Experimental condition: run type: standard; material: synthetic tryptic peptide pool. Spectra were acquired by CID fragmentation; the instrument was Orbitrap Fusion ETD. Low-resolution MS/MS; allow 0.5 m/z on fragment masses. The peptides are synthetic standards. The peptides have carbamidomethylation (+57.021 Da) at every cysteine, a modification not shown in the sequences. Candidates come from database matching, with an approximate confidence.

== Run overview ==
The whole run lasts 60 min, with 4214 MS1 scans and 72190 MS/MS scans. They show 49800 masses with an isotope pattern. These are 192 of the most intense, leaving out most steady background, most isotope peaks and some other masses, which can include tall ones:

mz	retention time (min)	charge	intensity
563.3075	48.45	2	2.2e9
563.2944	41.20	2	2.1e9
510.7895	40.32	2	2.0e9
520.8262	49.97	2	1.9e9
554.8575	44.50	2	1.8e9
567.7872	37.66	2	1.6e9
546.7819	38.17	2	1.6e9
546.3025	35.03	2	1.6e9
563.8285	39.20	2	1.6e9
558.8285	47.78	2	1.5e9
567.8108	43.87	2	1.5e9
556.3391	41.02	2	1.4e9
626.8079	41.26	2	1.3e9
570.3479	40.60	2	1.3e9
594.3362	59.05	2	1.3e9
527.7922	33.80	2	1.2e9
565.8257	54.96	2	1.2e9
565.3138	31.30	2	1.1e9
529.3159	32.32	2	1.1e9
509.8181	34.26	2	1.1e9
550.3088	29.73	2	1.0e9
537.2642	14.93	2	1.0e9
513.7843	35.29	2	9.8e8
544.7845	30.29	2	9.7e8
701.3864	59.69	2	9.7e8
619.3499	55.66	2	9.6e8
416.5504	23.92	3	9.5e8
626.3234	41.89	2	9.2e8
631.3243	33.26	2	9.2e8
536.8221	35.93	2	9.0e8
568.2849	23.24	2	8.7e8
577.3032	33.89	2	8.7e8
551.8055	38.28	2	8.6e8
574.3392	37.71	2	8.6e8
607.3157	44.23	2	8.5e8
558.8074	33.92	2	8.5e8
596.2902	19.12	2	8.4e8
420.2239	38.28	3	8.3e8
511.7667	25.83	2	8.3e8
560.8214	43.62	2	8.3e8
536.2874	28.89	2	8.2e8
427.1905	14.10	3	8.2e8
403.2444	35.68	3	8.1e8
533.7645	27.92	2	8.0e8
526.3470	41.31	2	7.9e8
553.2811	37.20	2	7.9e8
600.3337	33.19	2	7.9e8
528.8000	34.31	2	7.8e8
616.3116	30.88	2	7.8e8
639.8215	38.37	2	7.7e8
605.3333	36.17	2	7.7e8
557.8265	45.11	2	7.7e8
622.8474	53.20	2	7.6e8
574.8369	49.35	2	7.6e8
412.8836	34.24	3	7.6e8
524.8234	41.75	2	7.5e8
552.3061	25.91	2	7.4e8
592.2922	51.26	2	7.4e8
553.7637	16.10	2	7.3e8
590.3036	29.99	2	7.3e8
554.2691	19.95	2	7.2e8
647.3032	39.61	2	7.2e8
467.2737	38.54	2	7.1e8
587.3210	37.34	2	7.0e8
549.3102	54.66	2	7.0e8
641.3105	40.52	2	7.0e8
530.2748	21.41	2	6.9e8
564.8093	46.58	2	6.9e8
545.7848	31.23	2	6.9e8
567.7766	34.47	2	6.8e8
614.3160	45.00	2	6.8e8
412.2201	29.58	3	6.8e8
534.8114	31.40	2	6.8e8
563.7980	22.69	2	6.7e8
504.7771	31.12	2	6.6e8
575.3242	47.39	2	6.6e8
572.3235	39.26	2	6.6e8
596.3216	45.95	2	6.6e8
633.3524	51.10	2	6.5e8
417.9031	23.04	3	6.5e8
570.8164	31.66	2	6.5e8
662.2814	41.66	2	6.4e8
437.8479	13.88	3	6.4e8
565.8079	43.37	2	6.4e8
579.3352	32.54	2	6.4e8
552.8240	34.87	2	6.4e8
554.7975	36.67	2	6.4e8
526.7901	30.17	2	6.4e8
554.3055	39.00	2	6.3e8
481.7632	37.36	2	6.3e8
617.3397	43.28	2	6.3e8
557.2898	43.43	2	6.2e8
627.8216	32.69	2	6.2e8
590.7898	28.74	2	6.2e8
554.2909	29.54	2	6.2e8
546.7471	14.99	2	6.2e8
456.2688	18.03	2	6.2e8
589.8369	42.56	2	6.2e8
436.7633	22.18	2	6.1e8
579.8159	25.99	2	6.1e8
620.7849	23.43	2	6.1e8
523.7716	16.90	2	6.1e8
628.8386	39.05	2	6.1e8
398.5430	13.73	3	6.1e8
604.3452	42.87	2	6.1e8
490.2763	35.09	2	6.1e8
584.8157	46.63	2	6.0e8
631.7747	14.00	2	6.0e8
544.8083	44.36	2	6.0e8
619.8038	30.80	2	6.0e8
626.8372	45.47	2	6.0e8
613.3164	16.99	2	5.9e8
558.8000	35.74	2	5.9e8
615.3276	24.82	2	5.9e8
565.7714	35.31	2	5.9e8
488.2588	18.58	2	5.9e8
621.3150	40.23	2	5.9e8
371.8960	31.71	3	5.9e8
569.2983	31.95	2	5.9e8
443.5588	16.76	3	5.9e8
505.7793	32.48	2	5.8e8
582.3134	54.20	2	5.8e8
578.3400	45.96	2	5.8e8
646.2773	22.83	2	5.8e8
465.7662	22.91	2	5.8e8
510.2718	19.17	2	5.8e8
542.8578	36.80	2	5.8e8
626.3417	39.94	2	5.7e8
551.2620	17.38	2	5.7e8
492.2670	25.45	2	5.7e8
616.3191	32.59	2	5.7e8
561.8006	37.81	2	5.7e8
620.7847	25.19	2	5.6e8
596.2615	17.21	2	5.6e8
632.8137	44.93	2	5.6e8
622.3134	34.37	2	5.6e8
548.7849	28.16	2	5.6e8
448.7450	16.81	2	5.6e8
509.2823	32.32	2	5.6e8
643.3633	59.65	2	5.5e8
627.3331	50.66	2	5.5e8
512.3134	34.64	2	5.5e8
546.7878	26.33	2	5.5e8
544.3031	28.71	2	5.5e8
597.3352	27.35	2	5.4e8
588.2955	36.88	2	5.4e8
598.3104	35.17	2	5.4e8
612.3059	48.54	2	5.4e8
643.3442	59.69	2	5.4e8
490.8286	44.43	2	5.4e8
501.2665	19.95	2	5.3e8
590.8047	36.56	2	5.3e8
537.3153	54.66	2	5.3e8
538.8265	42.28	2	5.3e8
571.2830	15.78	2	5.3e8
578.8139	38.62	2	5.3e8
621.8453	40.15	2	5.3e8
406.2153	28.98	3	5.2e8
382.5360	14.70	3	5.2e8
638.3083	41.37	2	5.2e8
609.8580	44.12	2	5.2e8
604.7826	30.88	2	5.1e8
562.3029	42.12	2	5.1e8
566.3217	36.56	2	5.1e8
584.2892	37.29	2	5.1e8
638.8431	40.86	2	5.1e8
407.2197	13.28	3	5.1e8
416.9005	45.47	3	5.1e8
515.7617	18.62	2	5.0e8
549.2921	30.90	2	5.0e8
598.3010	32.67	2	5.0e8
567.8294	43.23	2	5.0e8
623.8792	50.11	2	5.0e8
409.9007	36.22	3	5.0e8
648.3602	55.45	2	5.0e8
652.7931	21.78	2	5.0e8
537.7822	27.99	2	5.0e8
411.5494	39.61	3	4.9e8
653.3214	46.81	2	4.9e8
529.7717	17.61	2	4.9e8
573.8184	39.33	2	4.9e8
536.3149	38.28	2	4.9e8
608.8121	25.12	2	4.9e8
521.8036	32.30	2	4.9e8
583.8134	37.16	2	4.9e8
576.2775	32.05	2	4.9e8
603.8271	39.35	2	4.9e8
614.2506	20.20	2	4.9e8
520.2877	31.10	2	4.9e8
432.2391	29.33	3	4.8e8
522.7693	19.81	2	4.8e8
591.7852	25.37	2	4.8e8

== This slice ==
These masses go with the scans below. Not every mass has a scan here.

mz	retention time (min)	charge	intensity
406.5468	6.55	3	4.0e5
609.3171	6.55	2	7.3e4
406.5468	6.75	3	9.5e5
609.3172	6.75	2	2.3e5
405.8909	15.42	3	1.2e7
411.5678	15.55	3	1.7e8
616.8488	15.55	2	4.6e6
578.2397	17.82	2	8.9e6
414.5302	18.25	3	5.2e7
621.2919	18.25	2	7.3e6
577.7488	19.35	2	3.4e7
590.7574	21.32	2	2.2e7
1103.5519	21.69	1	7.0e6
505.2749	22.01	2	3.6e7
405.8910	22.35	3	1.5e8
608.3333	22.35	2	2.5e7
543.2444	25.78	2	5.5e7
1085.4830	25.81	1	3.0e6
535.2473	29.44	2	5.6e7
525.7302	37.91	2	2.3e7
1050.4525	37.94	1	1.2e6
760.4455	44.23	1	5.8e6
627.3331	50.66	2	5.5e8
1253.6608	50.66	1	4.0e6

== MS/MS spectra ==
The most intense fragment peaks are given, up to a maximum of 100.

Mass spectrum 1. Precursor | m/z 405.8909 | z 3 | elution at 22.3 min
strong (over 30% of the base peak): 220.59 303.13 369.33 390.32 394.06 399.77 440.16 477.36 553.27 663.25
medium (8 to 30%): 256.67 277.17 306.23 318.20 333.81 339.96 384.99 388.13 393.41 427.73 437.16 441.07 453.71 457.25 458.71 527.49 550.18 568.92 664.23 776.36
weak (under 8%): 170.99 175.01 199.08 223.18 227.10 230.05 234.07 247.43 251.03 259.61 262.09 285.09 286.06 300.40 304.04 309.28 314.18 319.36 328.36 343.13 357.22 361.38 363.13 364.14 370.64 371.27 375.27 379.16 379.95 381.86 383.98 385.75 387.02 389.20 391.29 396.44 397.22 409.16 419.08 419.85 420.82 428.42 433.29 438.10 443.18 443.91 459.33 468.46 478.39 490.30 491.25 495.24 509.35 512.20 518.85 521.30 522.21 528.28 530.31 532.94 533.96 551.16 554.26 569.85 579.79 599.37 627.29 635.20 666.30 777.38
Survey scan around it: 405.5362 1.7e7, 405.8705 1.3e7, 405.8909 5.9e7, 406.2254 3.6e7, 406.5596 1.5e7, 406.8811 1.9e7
Peptide call: [Gln->pyro-Glu]-QSTHLILHQR 0.99
Annotated peaks: 170.99 [a2] | 175.01 [y1] | 199.08 [b2] | 220.59 [y3(2+)] | 277.17 [y4(2+)] | 303.13 [y2] | 306.23 [y7(3+)] | 333.81 [y5(2+)] | 339.96 [y8(3+)] | 390.32 [y6(2+)] | 399.77 [precursor-H2O(3+)] | 419.08 [b4-H2O] | 437.16 [b4] | 438.10 [b4+i] | 440.16 [y3] | 441.07 [y3+i] | 457.25 [b8(2+)] | 458.71 [y7(2+)] | 550.18 [b5] | 551.16 [b5+i] | 553.27 [y4] | 554.26 [y4+i] | 663.25 [b6] | 664.23 [b6+i] | 666.30 [y5] | 776.36 [b7] | 777.38 [b7+i]

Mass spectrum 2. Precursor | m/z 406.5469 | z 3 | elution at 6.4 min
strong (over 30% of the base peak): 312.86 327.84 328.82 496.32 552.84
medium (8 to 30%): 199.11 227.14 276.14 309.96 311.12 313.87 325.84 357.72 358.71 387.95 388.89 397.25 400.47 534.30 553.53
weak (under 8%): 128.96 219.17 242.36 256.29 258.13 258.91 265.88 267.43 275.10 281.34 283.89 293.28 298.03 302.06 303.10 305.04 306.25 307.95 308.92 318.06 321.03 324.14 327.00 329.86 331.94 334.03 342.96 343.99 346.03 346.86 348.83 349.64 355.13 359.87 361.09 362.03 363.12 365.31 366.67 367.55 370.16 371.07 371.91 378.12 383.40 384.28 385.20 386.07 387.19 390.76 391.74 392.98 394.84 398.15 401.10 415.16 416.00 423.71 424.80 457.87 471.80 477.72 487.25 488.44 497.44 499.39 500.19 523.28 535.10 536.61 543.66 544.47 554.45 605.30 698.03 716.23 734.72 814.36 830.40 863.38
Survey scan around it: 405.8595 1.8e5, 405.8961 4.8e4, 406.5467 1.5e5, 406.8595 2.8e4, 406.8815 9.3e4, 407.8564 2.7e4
Peptide call: ILKEEAEEEK 0.95
Annotated peaks: 199.11 [a2] | 227.14 [b2] | 276.14 [y2] | 355.13 [b3] | 358.71 [y6-H2O(2+)] | 387.19 [y3-H2O] | 496.32 [y8(2+)] | 534.30 [y4] | 552.84 [y9(2+)] | 863.38 [y7]

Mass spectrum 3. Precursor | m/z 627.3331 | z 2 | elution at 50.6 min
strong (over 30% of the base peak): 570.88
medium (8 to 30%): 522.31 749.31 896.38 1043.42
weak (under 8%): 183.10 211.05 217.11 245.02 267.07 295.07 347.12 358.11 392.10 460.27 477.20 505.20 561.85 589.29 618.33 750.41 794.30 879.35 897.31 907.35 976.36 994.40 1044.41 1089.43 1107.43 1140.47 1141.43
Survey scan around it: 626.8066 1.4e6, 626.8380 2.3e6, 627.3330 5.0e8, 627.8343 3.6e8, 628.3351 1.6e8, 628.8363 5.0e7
Peptide call: LPFFCELSIK 0.99
Annotated peaks: 183.10 [a2] | 211.05 [b2] | 347.12 [y3] | 358.11 [b3] | 460.27 [y4] | 477.20 [a4] | 505.20 [b4] | 522.31 [y8(2+)] | 570.88 [y9(2+)] | 589.29 [y5] | 618.33 [precursor-H2O(2+)] | 749.31 [y6] | 750.41 [y6+i] | 794.30 [b6] | 896.38 [y7] | 897.31 [y7+i] | 907.35 [b7] | 976.36 [b8-H2O] | 994.40 [b8] | 1043.42 [y8] | 1044.41 [y8+i] | 1089.43 [b9-H2O] | 1107.43 [b9] | 1140.47 [y9] | 1141.43 [y9+i]

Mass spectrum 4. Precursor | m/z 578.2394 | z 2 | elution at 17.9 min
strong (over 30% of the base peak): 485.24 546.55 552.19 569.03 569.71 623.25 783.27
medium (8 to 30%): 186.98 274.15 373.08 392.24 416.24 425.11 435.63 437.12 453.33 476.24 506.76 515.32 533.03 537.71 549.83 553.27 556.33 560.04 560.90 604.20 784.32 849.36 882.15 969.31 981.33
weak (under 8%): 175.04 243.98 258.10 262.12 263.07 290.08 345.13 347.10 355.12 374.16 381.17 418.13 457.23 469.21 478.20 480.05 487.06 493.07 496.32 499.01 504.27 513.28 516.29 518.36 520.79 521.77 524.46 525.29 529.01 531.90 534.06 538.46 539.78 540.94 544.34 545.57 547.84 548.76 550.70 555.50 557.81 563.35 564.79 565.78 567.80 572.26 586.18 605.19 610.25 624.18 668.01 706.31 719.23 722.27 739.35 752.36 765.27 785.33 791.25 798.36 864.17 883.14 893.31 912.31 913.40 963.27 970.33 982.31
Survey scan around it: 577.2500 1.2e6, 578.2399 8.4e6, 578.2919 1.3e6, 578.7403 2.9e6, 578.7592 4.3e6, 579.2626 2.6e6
Peptide call: DAGECAN[Deamidated]YVR 0.99
Annotated peaks: 175.04 [y1] | 186.98 [b2] | 243.98 [b3] | 274.15 [y2] | 345.13 [a4] | 355.12 [b4-H2O] | 373.08 [b4] | 374.16 [b4+i] | 392.24 [y6(2+)] | 437.12 [y3] | 476.24 [y8-H2O(2+)] | 485.24 [y8(2+)] | 533.03 [b5] | 534.06 [b5+i] | 552.19 [y4] | 553.27 [y4+i] | 569.03 [precursor-H2O(2+)] | 586.18 [b6-H2O] | 604.20 [b6] | 605.19 [b6+i] | 623.25 [y5] | 624.18 [y5+i] | 719.23 [b7] | 783.27 [y6] | 784.32 [y6+i] | 864.17 [b8-H2O] | 882.15 [b8] | 883.14 [b8+i] | 912.31 [y7] | 913.40 [y7+i] | 963.27 [b9-H2O] | 969.31 [y8] | 970.33 [y8+i] | 981.33 [b9] | 982.31 [b9+i]

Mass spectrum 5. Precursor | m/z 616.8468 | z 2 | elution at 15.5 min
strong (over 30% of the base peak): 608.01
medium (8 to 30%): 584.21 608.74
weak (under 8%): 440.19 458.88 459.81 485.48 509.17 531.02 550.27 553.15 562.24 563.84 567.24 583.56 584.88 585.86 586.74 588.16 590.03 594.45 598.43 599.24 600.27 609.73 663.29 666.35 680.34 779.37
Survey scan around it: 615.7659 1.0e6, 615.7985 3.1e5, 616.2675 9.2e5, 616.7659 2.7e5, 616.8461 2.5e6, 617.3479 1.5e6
Peptide call: QSTHLILHQR 0.99
Annotated peaks: 440.19 [y3] | 608.01 [precursor-H2O(2+)] | 608.74 [precursor-NH3(2+)] | 666.35 [y5]

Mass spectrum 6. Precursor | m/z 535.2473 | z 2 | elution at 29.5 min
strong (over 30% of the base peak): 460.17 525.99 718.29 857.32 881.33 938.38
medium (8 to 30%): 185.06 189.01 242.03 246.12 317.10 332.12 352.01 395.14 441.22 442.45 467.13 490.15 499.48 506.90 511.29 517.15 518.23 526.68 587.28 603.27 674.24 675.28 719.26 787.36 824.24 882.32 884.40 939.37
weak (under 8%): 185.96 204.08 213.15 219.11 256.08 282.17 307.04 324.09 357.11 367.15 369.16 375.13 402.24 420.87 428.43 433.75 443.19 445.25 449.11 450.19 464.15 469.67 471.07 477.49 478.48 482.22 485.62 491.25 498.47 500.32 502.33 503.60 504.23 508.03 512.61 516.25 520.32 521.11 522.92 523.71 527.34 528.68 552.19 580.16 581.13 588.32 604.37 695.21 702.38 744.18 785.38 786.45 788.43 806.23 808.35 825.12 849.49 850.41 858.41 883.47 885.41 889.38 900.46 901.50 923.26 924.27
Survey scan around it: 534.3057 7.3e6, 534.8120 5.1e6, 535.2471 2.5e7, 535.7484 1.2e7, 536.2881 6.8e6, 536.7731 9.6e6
Peptide call: MGYDIDEVK 0.99
Annotated peaks: 189.01 [b2] | 246.12 [y2] | 324.09 [a3] | 352.01 [b3] | 357.11 [y3-H2O] | 375.13 [y3] | 441.22 [y7(2+)] | 449.11 [b4-H2O] | 467.13 [b4] | 490.15 [y4] | 491.25 [y4+i] | 525.99 [precursor-H2O(2+)] | 580.16 [b5] | 603.27 [y5] | 604.37 [y5+i] | 695.21 [b6] | 718.29 [y6] | 719.26 [y6+i] | 806.23 [b7-H2O] | 824.24 [b7] | 825.12 [b7+i] | 881.33 [y7] | 882.32 [y7+i] | 923.26 [b8] | 924.27 [b8+i] | 938.38 [y8] | 939.37 [y8+i]

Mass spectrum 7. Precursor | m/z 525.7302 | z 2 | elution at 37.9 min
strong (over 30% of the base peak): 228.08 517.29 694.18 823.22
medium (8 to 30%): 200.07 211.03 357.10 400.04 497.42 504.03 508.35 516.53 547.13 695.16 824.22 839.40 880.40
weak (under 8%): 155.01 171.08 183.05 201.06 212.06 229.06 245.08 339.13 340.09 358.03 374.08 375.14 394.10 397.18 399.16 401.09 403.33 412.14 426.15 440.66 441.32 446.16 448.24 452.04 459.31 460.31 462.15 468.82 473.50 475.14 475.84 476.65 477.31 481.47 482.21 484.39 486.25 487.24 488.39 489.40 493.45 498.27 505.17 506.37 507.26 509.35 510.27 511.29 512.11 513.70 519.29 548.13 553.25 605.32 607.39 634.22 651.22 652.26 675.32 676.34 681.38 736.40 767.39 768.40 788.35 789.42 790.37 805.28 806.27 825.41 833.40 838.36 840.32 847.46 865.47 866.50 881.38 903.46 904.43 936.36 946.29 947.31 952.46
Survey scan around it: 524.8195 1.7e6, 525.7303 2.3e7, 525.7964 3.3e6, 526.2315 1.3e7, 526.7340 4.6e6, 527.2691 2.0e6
Peptide call: NLEFFHED 0.99
Annotated peaks: 200.07 [a2] | 211.03 [b2-NH3] | 228.08 [b2] | 340.09 [b3-NH3] | 357.10 [b3] | 358.03 [b3+i] | 400.04 [y3] | 401.09 [y3+i] | 468.82 [y7(2+)] | 504.03 [b4] | 505.17 [b4+i] | 516.53 [precursor-H2O(2+)] | 547.13 [y4] | 548.13 [y4+i] | 651.22 [b5] | 652.26 [b5+i] | 694.18 [y5] | 695.16 [y5+i] | 788.35 [b6] | 789.42 [b6+i] | 805.28 [y6-H2O] | 806.27 [y6-H2O+i] | 823.22 [y6] | 824.22 [y6+i]

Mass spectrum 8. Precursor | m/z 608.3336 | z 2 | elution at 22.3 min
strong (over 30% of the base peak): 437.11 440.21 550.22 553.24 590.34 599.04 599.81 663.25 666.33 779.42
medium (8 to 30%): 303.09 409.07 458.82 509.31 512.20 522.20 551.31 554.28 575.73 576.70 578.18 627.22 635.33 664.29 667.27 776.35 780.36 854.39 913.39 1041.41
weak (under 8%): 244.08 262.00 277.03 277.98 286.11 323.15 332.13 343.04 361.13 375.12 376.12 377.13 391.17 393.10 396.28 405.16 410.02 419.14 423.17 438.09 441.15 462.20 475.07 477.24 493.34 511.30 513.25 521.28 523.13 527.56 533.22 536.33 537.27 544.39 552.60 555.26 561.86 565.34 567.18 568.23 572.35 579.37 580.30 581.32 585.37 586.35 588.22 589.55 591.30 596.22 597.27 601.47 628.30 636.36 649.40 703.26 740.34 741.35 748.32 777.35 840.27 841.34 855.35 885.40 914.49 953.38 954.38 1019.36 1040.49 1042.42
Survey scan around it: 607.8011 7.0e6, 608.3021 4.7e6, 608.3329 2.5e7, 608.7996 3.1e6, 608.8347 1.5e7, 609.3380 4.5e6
Same neutral mass as scan 1, at another charge and at about the same time. The peaks in common include that scan's b5, b6, b7, y2, y3, y4, y5 and y7(2+).
Peptide call: [Gln->pyro-Glu]-QSTHLILHQR 0.99
Annotated peaks: 286.11 [y2-NH3] | 303.09 [y2] | 409.07 [a4] | 419.14 [b4-H2O] | 423.17 [y3-NH3] | 437.11 [b4] | 438.09 [b4+i] | 440.21 [y3] | 441.15 [y3+i] | 458.82 [y7(2+)] | 509.31 [y8(2+)] | 522.20 [a5] | 533.22 [b5-NH3] | 550.22 [b5] | 551.31 [b5+i] | 553.24 [y4] | 554.28 [y4+i] | 599.04 [precursor-H2O(2+)] | 635.33 [a6] | 663.25 [b6] | 664.29 [b6+i] | 666.33 [y5] | 667.27 [y5+i] | 748.32 [a7] | 776.35 [b7] | 777.35 [b7+i] | 779.42 [y6] | 780.36 [y6+i] | 885.40 [a8] | 913.39 [b8] | 914.49 [b8+i] | 1041.41 [b9] | 1042.42 [b9+i]

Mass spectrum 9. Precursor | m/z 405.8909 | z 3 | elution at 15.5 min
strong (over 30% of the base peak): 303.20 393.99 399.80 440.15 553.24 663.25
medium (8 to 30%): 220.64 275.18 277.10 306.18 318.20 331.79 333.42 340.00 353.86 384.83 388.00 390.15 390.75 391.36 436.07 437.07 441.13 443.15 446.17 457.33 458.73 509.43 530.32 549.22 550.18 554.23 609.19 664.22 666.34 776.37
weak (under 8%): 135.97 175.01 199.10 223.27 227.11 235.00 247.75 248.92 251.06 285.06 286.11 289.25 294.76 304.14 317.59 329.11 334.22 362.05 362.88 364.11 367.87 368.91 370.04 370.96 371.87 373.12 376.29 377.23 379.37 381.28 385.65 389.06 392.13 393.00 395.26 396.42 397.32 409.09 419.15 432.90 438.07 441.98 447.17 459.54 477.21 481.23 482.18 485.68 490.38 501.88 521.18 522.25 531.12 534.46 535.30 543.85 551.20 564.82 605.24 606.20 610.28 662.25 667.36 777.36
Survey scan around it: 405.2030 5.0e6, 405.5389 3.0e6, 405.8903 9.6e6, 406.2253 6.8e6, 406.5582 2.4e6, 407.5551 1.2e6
The same precursor as scan 1, but 7 min earlier. Shared peaks include scan 1's y3, y3(2+), y4, y4(2+), y5, y6(2+), y7(2+) and y8(3+).
Peptide call: [Gln->pyro-Glu]-QSTHLILHQR 0.99
Annotated peaks: 175.01 [y1] | 199.10 [b2] | 220.64 [y3(2+)] | 277.10 [y4(2+)] | 303.20 [y2] | 340.00 [y8(3+)] | 390.15 [y6(2+)] | 399.80 [precursor-H2O(3+)] | 437.07 [b4] | 438.07 [b4+i] | 440.15 [y3] | 441.13 [y3+i] | 457.33 [b8(2+)] | 458.73 [y7(2+)] | 509.43 [y8(2+)] | 550.18 [b5] | 551.20 [b5+i] | 553.24 [y4] | 554.23 [y4+i] | 663.25 [b6] | 664.22 [b6+i] | 666.34 [y5] | 667.36 [y5+i] | 776.37 [b7] | 777.36 [b7+i]

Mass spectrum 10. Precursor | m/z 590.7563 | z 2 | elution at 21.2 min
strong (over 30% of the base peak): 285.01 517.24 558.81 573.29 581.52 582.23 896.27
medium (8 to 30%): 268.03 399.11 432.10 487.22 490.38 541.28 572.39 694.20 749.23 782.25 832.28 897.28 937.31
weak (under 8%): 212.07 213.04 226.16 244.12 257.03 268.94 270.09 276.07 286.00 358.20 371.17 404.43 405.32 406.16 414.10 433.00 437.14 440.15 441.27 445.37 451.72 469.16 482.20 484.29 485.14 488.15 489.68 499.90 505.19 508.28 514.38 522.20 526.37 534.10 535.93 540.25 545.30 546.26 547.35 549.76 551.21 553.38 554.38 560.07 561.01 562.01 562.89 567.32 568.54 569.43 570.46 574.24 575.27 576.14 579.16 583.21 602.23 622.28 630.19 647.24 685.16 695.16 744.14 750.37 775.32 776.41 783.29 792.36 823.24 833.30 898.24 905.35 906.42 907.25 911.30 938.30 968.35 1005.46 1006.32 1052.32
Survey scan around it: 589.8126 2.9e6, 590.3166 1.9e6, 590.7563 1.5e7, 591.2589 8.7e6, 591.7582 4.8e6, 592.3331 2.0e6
Compared with scan 4, the neutral mass is about 25.03 Da heavier. Shared peaks include scan 4's y3. Moved by the same mass: that scan's b7 to 744.14, b8 to 907.25, b9 to 1006.32.
Peptide call: [Delta:H(2)C(2)]-DAGECANYVR 0.85
Annotated peaks: 270.09 [b3] | 371.17 [a4] | 399.11 [b4] | 437.14 [y3] | 541.28 [b5-H2O] | 551.21 [y4] | 558.81 [b5] | 581.52 [precursor-H2O(2+)] | 622.28 [y5] | 630.19 [b6] | 744.14 [b7] | 782.25 [y6] | 783.29 [y6+i] | 907.25 [b8] | 911.30 [y7] | 968.35 [y8] | 1006.32 [b9]

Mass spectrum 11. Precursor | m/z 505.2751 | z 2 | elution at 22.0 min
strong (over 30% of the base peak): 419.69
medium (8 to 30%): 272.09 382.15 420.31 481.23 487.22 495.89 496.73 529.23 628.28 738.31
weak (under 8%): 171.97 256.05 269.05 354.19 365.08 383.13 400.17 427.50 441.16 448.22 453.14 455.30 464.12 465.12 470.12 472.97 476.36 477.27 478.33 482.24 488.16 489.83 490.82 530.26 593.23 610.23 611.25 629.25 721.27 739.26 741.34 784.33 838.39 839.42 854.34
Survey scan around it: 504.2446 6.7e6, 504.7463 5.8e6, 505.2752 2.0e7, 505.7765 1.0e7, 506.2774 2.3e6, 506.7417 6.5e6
Peptide call: no peptide assigned

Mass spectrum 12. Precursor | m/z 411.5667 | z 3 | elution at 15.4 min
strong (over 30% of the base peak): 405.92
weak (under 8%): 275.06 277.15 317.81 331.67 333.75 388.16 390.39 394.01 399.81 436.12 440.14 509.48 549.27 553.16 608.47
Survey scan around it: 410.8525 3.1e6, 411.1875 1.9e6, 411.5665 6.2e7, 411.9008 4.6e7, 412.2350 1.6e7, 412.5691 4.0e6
Peptide call: QSTHLILHQR 0.99
Annotated peaks: 331.67 [b6-H2O(2+)] | 390.39 [y6(2+)] | 405.92 [precursor-H2O(3+)] | 440.14 [y3]

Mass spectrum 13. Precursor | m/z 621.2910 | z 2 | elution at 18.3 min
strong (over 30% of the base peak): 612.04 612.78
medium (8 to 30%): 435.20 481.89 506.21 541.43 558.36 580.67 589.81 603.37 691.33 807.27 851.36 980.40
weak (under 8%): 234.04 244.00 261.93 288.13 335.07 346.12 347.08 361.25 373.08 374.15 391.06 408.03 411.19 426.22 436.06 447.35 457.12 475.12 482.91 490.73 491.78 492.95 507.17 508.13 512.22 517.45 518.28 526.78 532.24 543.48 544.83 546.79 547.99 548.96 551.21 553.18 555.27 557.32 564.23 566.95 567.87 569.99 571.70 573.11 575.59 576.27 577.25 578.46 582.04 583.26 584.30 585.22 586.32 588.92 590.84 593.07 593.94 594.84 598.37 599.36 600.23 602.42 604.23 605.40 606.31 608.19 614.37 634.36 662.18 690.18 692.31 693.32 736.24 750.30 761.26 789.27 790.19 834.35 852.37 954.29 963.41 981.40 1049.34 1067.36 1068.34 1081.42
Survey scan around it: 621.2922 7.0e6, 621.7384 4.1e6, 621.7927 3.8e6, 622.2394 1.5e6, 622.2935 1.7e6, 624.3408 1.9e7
Peptide call: CTECGKAFIR 0.99
Annotated peaks: 234.04 [a2] | 261.93 [b2] | 288.13 [y2] | 346.12 [y6(2+)] | 373.08 [b3-H2O] | 374.15 [b3-H2O+i] | 391.06 [b3] | 435.20 [y3] | 436.06 [y3+i] | 481.89 [y8-H2O(2+)] | 506.21 [y4] | 507.17 [y4+i] | 541.43 [y9(2+)] | 551.21 [b4] | 612.04 [precursor-H2O(2+)] | 634.36 [y5] | 691.33 [y6] | 692.31 [y6+i] | 736.24 [b6] | 789.27 [b7-H2O] | 807.27 [b7] | 851.36 [y7] | 852.37 [y7+i] | 954.29 [b8] | 980.40 [y8] | 981.40 [y8+i] | 1067.36 [b9] | 1068.34 [b9+i]

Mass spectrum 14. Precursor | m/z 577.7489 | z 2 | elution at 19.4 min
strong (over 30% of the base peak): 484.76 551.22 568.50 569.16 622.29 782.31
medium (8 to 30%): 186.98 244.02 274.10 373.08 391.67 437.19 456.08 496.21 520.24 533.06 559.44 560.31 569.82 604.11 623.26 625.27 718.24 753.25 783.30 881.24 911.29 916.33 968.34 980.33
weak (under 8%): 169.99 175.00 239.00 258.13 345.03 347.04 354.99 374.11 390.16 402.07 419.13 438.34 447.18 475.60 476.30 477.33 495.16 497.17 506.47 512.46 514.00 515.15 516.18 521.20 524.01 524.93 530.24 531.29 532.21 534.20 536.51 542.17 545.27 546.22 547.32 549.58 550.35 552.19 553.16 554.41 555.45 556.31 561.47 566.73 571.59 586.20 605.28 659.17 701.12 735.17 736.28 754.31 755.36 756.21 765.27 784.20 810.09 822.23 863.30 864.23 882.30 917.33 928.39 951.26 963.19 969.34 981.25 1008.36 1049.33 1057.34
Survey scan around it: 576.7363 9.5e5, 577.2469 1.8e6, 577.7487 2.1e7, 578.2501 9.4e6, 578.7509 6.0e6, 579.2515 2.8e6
Against scan 4, this peptide measures about 0.98 Da lighter. Shared peaks include scan 4's b3, b4, b5, b6, y1, y2, y3 and y8(2+).
Peptide call: DAGECANYVR 0.99
Annotated peaks: 175.00 [y1] | 186.98 [b2] | 244.02 [b3] | 274.10 [y2] | 345.03 [a4] | 354.99 [b4-H2O] | 373.08 [b4] | 374.11 [b4+i] | 391.67 [y6(2+)] | 419.13 [y3-H2O] | 437.19 [y3] | 438.34 [y3+i] | 456.08 [y7(2+)] | 484.76 [y8(2+)] | 515.15 [b5-H2O] | 520.24 [y9(2+)] | 533.06 [b5] | 551.22 [y4] | 552.19 [y4+i] | 568.50 [precursor-H2O(2+)] | 586.20 [b6-H2O] | 604.11 [b6] | 622.29 [y5] | 623.26 [y5+i] | 701.12 [b7-NH3] | 718.24 [b7] | 765.27 [y6-NH3] | 782.31 [y6] | 783.30 [y6+i] | 863.30 [b8-H2O] | 864.23 [b8-NH3] | 881.24 [b8] | 882.30 [b8+i] | 911.29 [y7] | 968.34 [y8] | 969.34 [y8+i] | 980.33 [b9] | 981.25 [b9+i]

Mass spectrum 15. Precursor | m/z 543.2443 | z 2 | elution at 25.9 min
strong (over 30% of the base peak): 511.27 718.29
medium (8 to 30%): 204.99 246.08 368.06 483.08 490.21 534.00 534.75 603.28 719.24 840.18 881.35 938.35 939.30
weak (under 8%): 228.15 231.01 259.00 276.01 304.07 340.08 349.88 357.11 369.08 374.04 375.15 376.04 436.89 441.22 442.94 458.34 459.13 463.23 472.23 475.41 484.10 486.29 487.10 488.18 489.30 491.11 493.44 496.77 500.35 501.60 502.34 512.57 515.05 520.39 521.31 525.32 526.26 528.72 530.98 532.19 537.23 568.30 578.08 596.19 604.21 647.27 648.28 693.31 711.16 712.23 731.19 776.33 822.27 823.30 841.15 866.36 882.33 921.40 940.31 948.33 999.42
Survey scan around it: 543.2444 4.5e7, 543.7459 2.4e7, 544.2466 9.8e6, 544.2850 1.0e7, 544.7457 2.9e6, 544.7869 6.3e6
Compared with scan 6, this peptide measures about 15.99 Da heavier. Shared peaks include that scan's y2, y3, y4, y5, y6, y7, y7(2+) and y8. Shifted by that mass: scan 6's b2 to 204.99, b3 to 368.06, b4 to 483.08, b5 to 596.19, b6 to 711.16.
Peptide call: M[Oxidation]GYDIDEVK 0.99
Annotated peaks: 204.99 [b2] | 246.08 [y2] | 340.08 [a3] | 357.11 [y3-H2O] | 368.06 [b3] | 369.08 [b3+i] | 375.15 [y3] | 376.04 [y3+i] | 441.22 [y7(2+)] | 483.08 [b4] | 484.10 [b4+i] | 490.21 [y4] | 491.11 [y4+i] | 534.00 [precursor-H2O(2+)] | 596.19 [b5] | 603.28 [y5] | 604.21 [y5+i] | 711.16 [b6] | 712.23 [b6+i] | 718.29 [y6] | 719.24 [y6+i] | 822.27 [b7-H2O] | 823.30 [b7-H2O+i] | 840.18 [b7] | 841.15 [b7+i] | 881.35 [y7] | 882.33 [y7+i] | 938.35 [y8]

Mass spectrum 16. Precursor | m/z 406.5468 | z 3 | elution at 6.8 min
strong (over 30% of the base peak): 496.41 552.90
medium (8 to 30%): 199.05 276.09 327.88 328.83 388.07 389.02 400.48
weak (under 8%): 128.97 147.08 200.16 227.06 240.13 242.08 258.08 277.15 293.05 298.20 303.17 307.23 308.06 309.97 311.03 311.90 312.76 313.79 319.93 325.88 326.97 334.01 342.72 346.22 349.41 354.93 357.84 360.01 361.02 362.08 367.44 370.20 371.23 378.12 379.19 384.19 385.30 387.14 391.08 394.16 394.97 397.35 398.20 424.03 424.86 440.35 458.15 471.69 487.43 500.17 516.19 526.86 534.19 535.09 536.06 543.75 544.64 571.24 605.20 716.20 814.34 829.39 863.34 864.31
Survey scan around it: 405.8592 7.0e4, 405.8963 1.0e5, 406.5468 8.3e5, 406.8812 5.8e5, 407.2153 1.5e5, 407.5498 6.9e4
Same precursor as scan 2 and at about the same time. The peaks in common include scan 2's b2, y2, y4, y7, y8(2+) and y9(2+).
Peptide call: ILKEEAEEEK 0.98
Annotated peaks: 199.05 [a2] | 227.06 [b2] | 258.08 [y2-H2O] | 276.09 [y2] | 342.72 [b6(2+)] | 387.14 [y3-H2O] | 388.07 [y3-NH3] | 400.48 [precursor-H2O(3+)] | 471.69 [b8(2+)] | 496.41 [y8(2+)] | 534.19 [y4] | 535.09 [y4+i] | 543.75 [y9-H2O(2+)] | 552.90 [y9(2+)] | 605.20 [y5] | 863.34 [y7] | 864.31 [y7+i]

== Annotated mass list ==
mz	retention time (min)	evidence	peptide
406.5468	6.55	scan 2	ILKEEAEEEK
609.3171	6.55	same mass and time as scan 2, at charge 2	ILKEEAEEEK
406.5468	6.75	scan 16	ILKEEAEEEK
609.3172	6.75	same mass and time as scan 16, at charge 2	ILKEEAEEEK
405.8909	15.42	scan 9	[Gln->pyro-Glu]-QSTHLILHQR
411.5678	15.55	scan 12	QSTHLILHQR
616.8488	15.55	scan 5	QSTHLILHQR
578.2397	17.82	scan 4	DAGECAN[Deamidated]YVR
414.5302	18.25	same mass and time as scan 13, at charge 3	CTECGKAFIR
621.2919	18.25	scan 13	CTECGKAFIR
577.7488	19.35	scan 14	DAGECANYVR
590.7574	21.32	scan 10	[Delta:H(2)C(2)]-DAGECANYVR
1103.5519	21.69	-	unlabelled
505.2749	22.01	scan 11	unlabelled
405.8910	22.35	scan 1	[Gln->pyro-Glu]-QSTHLILHQR
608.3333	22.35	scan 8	[Gln->pyro-Glu]-QSTHLILHQR
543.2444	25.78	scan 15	M[Oxidation]GYDIDEVK
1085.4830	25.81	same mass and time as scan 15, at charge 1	M[Oxidation]GYDIDEVK
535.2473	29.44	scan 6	MGYDIDEVK
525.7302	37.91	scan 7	NLEFFHED
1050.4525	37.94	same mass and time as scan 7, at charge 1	NLEFFHED
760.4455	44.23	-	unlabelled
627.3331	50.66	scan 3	LPFFCELSIK
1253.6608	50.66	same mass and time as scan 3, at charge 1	LPFFCELSIK